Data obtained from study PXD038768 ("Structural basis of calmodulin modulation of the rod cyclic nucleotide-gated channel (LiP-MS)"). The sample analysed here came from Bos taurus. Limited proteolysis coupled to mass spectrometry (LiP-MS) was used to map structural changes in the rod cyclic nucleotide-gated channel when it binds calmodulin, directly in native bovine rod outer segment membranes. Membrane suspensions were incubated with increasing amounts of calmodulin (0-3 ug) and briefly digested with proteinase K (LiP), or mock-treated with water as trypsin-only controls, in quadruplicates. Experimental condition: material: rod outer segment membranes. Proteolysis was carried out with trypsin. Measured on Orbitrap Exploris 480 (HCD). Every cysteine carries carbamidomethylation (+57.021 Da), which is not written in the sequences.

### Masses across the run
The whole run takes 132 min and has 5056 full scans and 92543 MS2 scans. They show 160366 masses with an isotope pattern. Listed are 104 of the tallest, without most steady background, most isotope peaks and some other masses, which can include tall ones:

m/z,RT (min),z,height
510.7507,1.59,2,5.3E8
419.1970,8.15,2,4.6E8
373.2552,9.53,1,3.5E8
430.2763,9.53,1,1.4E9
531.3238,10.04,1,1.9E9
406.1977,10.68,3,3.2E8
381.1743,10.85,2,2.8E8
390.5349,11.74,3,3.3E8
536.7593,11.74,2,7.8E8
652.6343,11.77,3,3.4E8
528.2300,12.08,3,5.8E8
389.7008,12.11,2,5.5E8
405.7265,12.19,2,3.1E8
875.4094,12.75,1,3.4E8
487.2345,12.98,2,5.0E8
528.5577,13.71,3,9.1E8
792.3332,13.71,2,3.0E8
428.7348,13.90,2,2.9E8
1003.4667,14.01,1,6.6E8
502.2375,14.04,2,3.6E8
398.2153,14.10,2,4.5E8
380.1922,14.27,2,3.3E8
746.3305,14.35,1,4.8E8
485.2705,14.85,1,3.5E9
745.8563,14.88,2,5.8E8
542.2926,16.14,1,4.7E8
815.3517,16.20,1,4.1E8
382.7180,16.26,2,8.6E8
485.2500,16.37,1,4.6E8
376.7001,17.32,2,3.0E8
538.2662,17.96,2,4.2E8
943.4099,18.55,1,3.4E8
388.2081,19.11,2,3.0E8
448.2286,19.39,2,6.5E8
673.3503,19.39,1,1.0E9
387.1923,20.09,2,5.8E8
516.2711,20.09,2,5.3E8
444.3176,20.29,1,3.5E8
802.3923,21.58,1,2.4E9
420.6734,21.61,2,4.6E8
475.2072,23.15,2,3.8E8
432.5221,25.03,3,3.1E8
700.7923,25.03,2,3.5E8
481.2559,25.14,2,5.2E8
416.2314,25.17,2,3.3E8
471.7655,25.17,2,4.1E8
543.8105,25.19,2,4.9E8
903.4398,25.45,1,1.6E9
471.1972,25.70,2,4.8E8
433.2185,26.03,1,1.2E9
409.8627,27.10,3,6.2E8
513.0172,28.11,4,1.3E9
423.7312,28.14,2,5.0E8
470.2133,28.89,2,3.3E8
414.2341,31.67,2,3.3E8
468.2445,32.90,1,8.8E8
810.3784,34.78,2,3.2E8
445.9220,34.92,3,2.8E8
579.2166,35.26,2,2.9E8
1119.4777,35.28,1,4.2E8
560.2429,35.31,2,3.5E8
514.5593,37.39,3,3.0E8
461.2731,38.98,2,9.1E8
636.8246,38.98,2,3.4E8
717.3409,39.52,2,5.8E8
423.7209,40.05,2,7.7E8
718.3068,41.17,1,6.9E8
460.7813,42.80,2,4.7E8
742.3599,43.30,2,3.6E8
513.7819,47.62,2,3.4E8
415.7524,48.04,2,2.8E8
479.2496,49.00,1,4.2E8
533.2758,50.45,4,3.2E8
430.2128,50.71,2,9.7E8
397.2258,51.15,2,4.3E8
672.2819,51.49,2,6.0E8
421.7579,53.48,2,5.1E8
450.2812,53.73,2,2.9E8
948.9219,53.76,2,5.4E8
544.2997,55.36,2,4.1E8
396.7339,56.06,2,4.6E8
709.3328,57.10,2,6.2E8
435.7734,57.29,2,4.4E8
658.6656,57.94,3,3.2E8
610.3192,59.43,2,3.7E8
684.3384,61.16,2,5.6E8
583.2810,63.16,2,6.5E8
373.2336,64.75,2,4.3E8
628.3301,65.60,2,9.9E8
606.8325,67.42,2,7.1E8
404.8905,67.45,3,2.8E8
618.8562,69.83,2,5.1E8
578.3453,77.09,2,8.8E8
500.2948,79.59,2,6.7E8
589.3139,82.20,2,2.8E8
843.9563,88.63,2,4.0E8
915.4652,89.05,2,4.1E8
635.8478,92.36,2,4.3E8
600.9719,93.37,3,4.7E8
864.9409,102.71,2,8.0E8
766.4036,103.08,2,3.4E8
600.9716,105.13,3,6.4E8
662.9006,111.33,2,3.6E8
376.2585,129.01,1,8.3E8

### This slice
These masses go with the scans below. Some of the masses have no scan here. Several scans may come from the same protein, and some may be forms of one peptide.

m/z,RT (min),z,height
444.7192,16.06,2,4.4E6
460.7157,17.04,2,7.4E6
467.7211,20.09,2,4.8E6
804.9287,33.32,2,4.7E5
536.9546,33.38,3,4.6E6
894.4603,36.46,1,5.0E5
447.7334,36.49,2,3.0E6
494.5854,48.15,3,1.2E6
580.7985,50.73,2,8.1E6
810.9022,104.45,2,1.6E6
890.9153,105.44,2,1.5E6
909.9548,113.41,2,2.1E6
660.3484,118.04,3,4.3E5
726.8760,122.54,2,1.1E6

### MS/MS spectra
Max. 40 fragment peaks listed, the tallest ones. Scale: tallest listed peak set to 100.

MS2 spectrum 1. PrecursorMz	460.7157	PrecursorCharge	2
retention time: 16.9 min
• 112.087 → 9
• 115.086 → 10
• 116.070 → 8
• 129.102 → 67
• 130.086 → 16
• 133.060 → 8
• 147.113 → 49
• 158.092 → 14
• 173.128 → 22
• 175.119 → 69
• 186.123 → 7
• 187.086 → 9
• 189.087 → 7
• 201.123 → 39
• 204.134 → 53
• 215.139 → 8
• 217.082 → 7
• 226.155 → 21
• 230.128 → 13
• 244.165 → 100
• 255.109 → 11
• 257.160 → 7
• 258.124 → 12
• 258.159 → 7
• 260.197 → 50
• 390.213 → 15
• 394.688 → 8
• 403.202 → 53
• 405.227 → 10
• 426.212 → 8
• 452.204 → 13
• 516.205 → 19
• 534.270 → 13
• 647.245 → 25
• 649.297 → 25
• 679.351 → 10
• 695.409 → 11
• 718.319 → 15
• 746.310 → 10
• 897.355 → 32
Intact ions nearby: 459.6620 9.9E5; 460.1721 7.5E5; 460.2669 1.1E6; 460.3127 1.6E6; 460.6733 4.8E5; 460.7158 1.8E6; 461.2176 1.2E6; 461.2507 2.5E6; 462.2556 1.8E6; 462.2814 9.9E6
Peptide: DRDEMVR, probability 99%
Protein: Plasma membrane calcium-transporting ATPase 4 (ATP2B4, D3K0R6)
Identified fragments: {"112.087": "imm(R-NH3)", "158.092": "y1-NH3+", "175.119": "y1+", "255.109": "b2-NH3+", "257.160": "y2-NH3+", "394.688": "y6-NH3++", "403.202": "y6++", "405.227": "y3+", "452.204": "precursor-NH3++", "516.205": "b4+", "534.270": "y4+", "647.245": "b5+", "649.297": "y5+", "718.319": "a6+", "746.310": "b6+"}

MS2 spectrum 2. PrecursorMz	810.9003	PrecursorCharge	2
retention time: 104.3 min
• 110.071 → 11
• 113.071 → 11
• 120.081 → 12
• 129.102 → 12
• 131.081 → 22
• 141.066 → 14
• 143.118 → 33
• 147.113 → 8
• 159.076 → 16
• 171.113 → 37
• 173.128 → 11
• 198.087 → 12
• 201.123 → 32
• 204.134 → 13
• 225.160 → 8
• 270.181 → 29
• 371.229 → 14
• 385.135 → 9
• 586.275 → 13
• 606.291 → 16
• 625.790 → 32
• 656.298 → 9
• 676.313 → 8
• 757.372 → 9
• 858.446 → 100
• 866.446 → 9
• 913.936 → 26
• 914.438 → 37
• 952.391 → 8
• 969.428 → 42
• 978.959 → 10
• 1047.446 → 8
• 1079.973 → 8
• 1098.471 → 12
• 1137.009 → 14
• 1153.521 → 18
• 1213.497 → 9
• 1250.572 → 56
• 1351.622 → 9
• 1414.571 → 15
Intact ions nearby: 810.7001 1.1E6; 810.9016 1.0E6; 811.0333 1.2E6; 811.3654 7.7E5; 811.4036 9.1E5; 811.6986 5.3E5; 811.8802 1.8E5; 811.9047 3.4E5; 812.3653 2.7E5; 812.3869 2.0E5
Peptide: GIVTPGDDFLCLEGK, probability 99%
Protein: Plasma membrane calcium-transporting ATPase 4 (ATP2B4, D3K0R6)
Identified fragments: {"120.081": "imm(F)", "129.102": "y1-H2O+", "143.118": "a2+", "147.113": "y1+", "171.113": "b2+", "204.134": "y2+", "270.181": "b3+", "371.229": "b4+", "385.135": "int. PGDD", "606.291": "y5+", "625.790": "y11++", "676.313": "y12++", "866.446": "y7+", "1153.521": "y10+", "1250.572": "y11+", "1351.622": "y12+"}

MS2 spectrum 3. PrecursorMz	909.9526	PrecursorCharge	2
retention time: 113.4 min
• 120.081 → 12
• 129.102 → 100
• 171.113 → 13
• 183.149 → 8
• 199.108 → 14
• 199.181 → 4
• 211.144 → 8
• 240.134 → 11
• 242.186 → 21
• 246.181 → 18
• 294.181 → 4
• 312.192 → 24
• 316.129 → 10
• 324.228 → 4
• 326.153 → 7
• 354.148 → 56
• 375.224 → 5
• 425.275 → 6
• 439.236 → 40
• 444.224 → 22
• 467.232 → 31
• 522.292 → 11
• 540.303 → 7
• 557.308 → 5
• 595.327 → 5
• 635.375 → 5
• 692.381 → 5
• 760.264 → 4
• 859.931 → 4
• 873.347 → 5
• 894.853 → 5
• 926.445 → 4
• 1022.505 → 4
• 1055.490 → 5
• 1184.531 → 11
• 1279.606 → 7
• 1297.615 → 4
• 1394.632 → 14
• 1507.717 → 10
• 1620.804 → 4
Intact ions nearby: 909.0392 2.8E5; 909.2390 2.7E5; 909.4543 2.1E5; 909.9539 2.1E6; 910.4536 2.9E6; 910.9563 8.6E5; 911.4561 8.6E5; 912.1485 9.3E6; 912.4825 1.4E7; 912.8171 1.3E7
Peptide: TPLLDEQEEEIFEKV, probability 99%
Protein: Plasma membrane calcium-transporting ATPase 4 (ATP2B4, D3K0R6)
Identified fragments: {"120.081": "imm(F)", "171.113": "a2+", "199.108": "b2+", "246.181": "y2+", "294.181": "b3-H2O+", "312.192": "b3+", "324.228": "int. PLL", "375.224": "y3+", "425.275": "b4+", "522.292": "y4+", "540.303": "b5+", "635.375": "y5+", "926.445": "b8+", "1022.505": "y8+", "1055.490": "b9+", "1184.531": "b10+", "1279.606": "y10+", "1297.615": "b11+", "1394.632": "y11+", "1507.717": "y12+", "1620.804": "y13+"}

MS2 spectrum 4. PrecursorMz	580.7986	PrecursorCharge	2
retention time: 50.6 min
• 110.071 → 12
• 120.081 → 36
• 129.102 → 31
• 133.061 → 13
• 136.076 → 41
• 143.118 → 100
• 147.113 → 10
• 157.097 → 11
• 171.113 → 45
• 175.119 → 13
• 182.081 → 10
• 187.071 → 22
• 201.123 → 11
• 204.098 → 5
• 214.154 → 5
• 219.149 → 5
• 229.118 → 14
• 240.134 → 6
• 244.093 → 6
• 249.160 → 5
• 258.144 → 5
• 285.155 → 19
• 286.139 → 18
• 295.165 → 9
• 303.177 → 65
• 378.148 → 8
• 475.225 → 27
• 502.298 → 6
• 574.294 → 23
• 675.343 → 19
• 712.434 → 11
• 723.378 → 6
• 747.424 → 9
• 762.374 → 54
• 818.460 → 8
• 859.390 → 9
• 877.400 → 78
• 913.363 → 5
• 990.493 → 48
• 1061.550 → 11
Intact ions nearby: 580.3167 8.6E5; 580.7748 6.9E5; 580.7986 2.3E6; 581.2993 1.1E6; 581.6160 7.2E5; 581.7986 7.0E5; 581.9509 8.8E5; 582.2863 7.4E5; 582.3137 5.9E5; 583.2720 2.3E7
Peptide: GIIDSTVGDQR, probability 99%
Protein: Plasma membrane calcium-transporting ATPase 4 (ATP2B4, D3K0R6)
Identified fragments: {"129.102": "int. VG-CO", "143.118": "a2+", "157.097": "int. VG", "171.113": "b2+", "175.119": "y1+", "201.123": "int. TV", "229.118": "int. ID", "240.134": "int. TVG-H2O", "244.093": "int. DQ", "258.144": "int. TVG", "303.177": "y2+", "475.225": "y4+", "574.294": "y5+", "675.343": "y6+", "762.374": "y7+", "859.390": "y8-H2O+", "877.400": "y8+", "990.493": "y9+"}

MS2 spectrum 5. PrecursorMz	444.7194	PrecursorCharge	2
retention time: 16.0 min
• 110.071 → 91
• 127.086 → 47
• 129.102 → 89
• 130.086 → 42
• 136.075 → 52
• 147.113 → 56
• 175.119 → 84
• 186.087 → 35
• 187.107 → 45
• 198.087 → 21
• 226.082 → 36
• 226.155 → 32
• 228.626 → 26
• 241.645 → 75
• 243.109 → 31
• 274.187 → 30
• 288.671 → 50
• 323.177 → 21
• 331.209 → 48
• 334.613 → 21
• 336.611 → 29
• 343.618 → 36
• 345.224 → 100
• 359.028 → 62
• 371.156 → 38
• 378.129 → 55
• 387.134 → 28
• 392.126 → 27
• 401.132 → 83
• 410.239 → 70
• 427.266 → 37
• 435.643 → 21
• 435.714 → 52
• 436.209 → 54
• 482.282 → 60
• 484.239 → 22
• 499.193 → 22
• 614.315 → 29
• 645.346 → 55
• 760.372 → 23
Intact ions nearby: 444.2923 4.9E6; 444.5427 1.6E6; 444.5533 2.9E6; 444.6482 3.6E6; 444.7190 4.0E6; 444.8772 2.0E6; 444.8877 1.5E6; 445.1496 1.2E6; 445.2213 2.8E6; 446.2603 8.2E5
Peptide: QDYHAVR, probability 99%
Protein: Plasma membrane calcium-transporting ATPase 4 (ATP2B4, D3K0R6)
Identified fragments: {"110.071": "imm(H)", "136.075": "imm(Y)", "175.119": "y1+", "226.082": "b2-H2O+", "241.645": "y4++", "274.187": "y2+", "323.177": "y5++", "345.224": "y3+", "435.714": "precursor-H2O++", "436.209": "precursor-NH3++", "482.282": "y4+", "645.346": "y5+", "760.372": "y6+"}

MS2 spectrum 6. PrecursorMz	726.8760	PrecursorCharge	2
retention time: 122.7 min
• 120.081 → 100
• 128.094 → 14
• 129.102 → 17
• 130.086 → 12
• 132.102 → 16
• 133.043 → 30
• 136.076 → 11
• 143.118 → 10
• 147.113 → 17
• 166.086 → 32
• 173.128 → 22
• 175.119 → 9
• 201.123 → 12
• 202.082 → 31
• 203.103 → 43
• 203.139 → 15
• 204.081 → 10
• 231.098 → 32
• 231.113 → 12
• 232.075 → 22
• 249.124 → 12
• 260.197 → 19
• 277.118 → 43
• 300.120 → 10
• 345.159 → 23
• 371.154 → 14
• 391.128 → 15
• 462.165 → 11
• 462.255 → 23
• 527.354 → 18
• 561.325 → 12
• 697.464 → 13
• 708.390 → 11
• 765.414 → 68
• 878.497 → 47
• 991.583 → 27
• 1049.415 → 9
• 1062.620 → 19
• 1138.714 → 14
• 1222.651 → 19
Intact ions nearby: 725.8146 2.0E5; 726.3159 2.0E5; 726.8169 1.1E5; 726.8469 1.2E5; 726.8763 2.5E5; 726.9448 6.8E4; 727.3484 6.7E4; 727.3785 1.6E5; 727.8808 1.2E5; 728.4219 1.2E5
Peptide: TECALLGFVSDLK, probability 99%
Protein: Plasma membrane calcium-transporting ATPase 4 (ATP2B4, D3K0R6)
Identified fragments: {"120.081": "imm(F)", "129.102": "y1-H2O+", "130.086": "y1-NH3+", "133.043": "imm(C(cam))", "147.113": "y1+", "203.103": "a2+", "204.081": "int. CA-CO", "231.098": "b2+", "232.075": "int. CA", "260.197": "y2+", "345.159": "int. CAL", "391.128": "b3+", "462.165": "b4+", "462.255": "y4+", "561.325": "y5+", "708.390": "y6+", "765.414": "y7+", "878.497": "y8+", "991.583": "y9+", "1062.620": "y10+", "1222.651": "y11+"}

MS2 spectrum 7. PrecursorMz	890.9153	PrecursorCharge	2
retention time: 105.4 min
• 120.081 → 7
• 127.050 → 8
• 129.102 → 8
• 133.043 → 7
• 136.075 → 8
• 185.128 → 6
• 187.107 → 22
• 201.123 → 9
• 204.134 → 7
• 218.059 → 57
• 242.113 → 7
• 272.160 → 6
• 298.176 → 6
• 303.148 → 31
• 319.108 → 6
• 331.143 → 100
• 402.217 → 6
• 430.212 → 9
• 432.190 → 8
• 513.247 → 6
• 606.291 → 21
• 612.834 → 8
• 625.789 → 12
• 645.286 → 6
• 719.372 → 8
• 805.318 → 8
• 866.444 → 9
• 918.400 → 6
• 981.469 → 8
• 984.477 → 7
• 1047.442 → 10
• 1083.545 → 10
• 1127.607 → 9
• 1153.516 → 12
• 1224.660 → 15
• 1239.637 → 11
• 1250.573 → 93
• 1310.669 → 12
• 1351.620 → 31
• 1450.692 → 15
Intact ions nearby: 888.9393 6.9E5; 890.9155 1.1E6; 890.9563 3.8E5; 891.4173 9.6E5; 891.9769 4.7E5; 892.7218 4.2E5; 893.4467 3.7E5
Against scan 2, the neutral mass is about 160.03 Da heavier. Recurring here: that scan's y2+, y5+, y7+, y10+, y11+, y11++ and y12+. Moved by the same mass: scan 2's b2+ to 331.143 (b3+ here), b3+ to 430.212 (b4+ here).
Peptide: CGIVTPGDDFLCLEGK, probability 99%
Protein: Plasma membrane calcium-transporting ATPase 4 (ATP2B4, D3K0R6)
Identified fragments: {"120.081": "imm(F)", "129.102": "y1-H2O+", "133.043": "a1+", "187.107": "y2-NH3+", "201.123": "int. VT", "204.134": "y2+", "218.059": "b2+", "298.176": "int. VTP", "303.148": "a3+", "331.143": "b3+", "402.217": "a4+", "430.212": "b4+", "513.247": "b5-H2O+", "606.291": "y5+", "625.789": "y11++", "645.286": "int. PGDDFL", "719.372": "y6+", "866.444": "y7+", "981.469": "y8+", "1153.516": "y10+", "1250.573": "y11+", "1351.620": "y12+", "1450.692": "y13+"}

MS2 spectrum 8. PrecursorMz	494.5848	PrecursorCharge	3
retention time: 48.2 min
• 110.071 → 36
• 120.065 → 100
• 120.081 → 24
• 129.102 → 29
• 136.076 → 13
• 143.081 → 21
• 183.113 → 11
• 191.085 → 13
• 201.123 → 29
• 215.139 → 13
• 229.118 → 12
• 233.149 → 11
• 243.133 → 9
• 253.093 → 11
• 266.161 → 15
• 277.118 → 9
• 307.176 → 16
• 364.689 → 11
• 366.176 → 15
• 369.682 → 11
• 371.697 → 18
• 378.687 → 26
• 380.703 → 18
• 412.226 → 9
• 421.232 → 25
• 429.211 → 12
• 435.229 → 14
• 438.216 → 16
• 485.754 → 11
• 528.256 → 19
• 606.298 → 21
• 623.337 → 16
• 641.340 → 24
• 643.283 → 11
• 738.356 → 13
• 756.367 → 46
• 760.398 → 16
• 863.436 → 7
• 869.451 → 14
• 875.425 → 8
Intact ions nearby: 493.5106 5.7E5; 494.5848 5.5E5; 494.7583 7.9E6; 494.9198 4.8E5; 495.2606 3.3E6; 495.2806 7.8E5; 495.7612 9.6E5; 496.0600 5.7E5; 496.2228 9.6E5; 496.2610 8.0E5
Peptide: SMSTVIEKPGGGYR, probability 60%
Protein: Plasma membrane calcium-transporting ATPase 4 (ATP2B4, D3K0R6), if the peptide is right
Identified fragments: {"136.076": "imm(Y)", "191.085": "a2+", "606.298": "y6+", "623.337": "y12-H2O++", "863.436": "y8+"}

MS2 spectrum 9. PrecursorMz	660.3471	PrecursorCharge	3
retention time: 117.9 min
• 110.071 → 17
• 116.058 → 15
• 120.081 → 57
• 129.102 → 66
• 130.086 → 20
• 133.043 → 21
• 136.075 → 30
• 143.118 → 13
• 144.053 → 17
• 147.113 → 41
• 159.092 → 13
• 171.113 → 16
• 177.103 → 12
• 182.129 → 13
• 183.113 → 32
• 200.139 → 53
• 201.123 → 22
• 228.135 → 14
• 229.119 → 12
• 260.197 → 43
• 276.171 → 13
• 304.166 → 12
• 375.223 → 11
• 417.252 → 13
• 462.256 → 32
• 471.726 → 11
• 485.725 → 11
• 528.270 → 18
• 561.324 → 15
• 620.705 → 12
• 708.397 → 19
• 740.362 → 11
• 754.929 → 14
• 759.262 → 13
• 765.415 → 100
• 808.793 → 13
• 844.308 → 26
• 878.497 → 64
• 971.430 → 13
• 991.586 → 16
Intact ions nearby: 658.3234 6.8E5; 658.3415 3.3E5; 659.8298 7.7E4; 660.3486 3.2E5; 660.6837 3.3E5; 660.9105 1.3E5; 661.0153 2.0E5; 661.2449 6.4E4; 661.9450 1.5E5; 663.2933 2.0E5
Compared with scan 6, this peptide measures about 526.28 Da heavier. Shared peaks include scan 6's y1+, y2+, y4+, y5+, y6+, y7+, y8+ and y9+.
Peptide: QVGNKTECALLGFVSDLK, probability 99%
Protein: Plasma membrane calcium-transporting ATPase 4 (ATP2B4, D3K0R6)
Identified fragments: {"120.081": "imm(F)", "129.102": "y1-H2O+", "130.086": "y1-NH3+", "133.043": "imm(C(cam))", "143.118": "int. LG-CO", "147.113": "y1+", "171.113": "int. LG", "200.139": "a2+", "201.123": "int. DL-CO", "228.135": "b2+", "229.119": "int. DL", "260.197": "y2+", "304.166": "int. GFV", "375.223": "y3+", "417.252": "int. LGFV", "462.256": "y4+", "485.725": "b9-H2O++", "561.324": "y5+", "708.397": "y6+", "740.362": "b7-NH3+", "765.415": "y7+", "878.497": "y8+", "971.430": "b9-NH3+", "991.586": "y9+"}

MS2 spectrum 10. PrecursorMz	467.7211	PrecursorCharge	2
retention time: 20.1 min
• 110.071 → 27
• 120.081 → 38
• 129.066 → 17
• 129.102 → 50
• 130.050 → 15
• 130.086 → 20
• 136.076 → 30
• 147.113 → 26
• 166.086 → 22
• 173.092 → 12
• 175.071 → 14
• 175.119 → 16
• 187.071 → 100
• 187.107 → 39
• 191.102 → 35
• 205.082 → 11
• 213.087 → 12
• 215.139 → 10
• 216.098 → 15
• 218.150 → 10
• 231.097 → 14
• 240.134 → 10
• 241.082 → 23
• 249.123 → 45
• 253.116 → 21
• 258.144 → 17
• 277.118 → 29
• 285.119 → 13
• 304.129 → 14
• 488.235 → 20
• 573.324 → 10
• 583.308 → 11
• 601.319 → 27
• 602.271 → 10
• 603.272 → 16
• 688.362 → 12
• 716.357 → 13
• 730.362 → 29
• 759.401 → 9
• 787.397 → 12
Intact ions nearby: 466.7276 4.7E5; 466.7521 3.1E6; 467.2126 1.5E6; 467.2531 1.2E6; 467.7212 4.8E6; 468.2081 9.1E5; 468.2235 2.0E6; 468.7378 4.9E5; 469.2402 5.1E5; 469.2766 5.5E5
Peptide: EEITKDAE, probability 30%; alternatively EEEETVAK, probability 20%
Different peptides fit this precursor.
Protein: Plasma membrane calcium-transporting ATPase 4 (ATP2B4, D3K0R6), if the peptide is right
Identified fragments under the best match: {"130.050": "y1-H2O+", "231.097": "a2+", "241.082": "b2-H2O+", "573.324": "a5+", "583.308": "b5-H2O+", "601.319": "b5+", "716.357": "b6+", "787.397": "b7+"}

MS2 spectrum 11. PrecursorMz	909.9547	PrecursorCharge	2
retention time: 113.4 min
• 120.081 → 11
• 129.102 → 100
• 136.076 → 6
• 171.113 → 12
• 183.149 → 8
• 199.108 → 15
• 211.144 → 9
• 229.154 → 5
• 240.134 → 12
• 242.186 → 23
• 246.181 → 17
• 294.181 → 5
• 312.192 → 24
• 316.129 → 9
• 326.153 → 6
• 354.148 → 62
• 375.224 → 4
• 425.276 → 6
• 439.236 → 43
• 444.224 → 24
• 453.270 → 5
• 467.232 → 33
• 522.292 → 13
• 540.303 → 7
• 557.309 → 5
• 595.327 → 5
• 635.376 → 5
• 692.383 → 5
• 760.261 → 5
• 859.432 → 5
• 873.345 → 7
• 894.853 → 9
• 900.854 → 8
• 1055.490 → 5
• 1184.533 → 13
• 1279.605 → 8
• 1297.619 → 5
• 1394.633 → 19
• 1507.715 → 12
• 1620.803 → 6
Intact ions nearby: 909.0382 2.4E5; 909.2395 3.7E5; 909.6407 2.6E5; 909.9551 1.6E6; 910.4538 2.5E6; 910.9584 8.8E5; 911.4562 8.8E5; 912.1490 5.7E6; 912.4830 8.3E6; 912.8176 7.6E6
The same precursor as scan 3 and at about the same time. Recurring here: scan 3's y2+, y3+, y4+, y5+, y10+, y11+, y12+ and y13+.
Peptide: TPLLDEQEEEIFEKV, probability 99%
Protein: Plasma membrane calcium-transporting ATPase 4 (ATP2B4, D3K0R6)
Identified fragments: {"120.081": "imm(F)", "171.113": "a2+", "199.108": "b2+", "229.154": "y2-NH3+", "246.181": "y2+", "294.181": "b3-H2O+", "312.192": "b3+", "375.224": "y3+", "425.276": "b4+", "522.292": "y4+", "540.303": "b5+", "635.376": "y5+", "859.432": "y14++", "1055.490": "b9+", "1184.533": "b10+", "1279.605": "y10+", "1297.619": "b11+", "1394.633": "y11+", "1507.715": "y12+", "1620.803": "y13+"}

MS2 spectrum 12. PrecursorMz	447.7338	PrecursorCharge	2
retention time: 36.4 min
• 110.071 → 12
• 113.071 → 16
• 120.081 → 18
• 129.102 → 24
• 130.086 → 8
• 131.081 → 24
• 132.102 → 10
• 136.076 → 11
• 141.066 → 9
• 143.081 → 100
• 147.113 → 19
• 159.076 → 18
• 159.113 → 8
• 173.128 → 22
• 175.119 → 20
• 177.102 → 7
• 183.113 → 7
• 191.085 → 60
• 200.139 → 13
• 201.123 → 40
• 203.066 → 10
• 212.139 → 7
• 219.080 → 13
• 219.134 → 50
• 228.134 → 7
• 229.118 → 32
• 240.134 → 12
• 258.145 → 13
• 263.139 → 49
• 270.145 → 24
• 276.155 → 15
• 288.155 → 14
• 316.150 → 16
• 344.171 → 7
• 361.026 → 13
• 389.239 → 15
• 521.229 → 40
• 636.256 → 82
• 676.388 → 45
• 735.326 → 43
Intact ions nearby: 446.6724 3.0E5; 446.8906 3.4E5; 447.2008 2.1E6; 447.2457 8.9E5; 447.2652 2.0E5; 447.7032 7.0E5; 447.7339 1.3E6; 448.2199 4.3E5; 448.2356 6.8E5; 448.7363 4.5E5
Peptide: SMSTVIEK, probability 98%
Protein: Plasma membrane calcium-transporting ATPase 4 (ATP2B4, D3K0R6)
Identified fragments: {"129.102": "y1-H2O+", "130.086": "y1-NH3+", "147.113": "y1+", "191.085": "a2+", "219.080": "b2+", "258.145": "y2-H2O+", "276.155": "y2+", "389.239": "y3+", "676.388": "y6+"}

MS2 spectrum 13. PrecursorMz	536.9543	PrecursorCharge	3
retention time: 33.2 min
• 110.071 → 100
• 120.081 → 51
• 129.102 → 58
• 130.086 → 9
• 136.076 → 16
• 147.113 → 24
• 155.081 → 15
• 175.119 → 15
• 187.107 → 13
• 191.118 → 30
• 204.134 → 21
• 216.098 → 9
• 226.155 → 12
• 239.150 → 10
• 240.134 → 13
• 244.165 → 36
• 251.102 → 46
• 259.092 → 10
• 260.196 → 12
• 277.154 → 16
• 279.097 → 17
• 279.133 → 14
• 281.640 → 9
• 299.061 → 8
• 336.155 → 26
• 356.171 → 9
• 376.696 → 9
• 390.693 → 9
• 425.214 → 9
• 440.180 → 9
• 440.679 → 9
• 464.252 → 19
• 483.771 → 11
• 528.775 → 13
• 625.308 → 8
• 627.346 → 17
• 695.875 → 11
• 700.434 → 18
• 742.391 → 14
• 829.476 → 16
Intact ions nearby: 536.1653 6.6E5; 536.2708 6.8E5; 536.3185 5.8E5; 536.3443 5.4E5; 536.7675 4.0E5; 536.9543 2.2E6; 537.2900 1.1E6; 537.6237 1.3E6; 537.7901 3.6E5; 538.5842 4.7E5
Peptide: AFHSSLHESIQKPK, probability 99%
Protein: Plasma membrane calcium-transporting ATPase 4 (ATP2B4, D3K0R6)
Identified fragments: {"110.071": "imm(H)", "120.081": "imm(F)", "129.102": "y1-H2O+", "130.086": "y1-NH3+", "147.113": "y1+", "191.118": "a2+", "226.155": "y2-H2O+", "244.165": "y2+", "356.171": "b3+", "390.693": "b7++", "425.214": "int. HSSL", "464.252": "y12+++", "483.771": "y8++", "625.308": "b6-H2O+", "627.346": "y11++", "695.875": "y12++", "700.434": "y6+", "829.476": "y7+"}

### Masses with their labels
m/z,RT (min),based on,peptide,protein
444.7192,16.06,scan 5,QDYHAVR,ATP2B4
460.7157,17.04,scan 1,DRDEMVR,ATP2B4
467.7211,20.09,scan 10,EEITKDAE (only a guess),"ATP2B4, if the peptide is right"
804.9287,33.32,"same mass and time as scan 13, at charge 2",AFHSSLHESIQKPK,ATP2B4
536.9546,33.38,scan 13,AFHSSLHESIQKPK,ATP2B4
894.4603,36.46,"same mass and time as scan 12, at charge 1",SMSTVIEK,ATP2B4
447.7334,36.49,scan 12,SMSTVIEK,ATP2B4
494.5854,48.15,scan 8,SMSTVIEKPGGGYR (uncertain),"ATP2B4, if the peptide is right"
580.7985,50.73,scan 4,GIIDSTVGDQR,ATP2B4
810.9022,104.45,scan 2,GIVTPGDDFLCLEGK,ATP2B4
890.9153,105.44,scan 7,CGIVTPGDDFLCLEGK,ATP2B4
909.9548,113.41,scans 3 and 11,TPLLDEQEEEIFEKV,ATP2B4
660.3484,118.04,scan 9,QVGNKTECALLGFVSDLK,ATP2B4
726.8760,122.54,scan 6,TECALLGFVSDLK,ATP2B4

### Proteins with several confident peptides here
- Scans 1, 2, 3, 4, 5, 6, 7, 9, 11, 12 and 13: 10 peptides of Plasma membrane calcium-transporting ATPase 4 (ATP2B4, D3K0R6). These scans cover residues 530-554, 574-581, 618-624, 710-725, 767-777, 1109-1122 and 1145-1159 of its 1207 residues. Scans 8 and 10 may belong here too.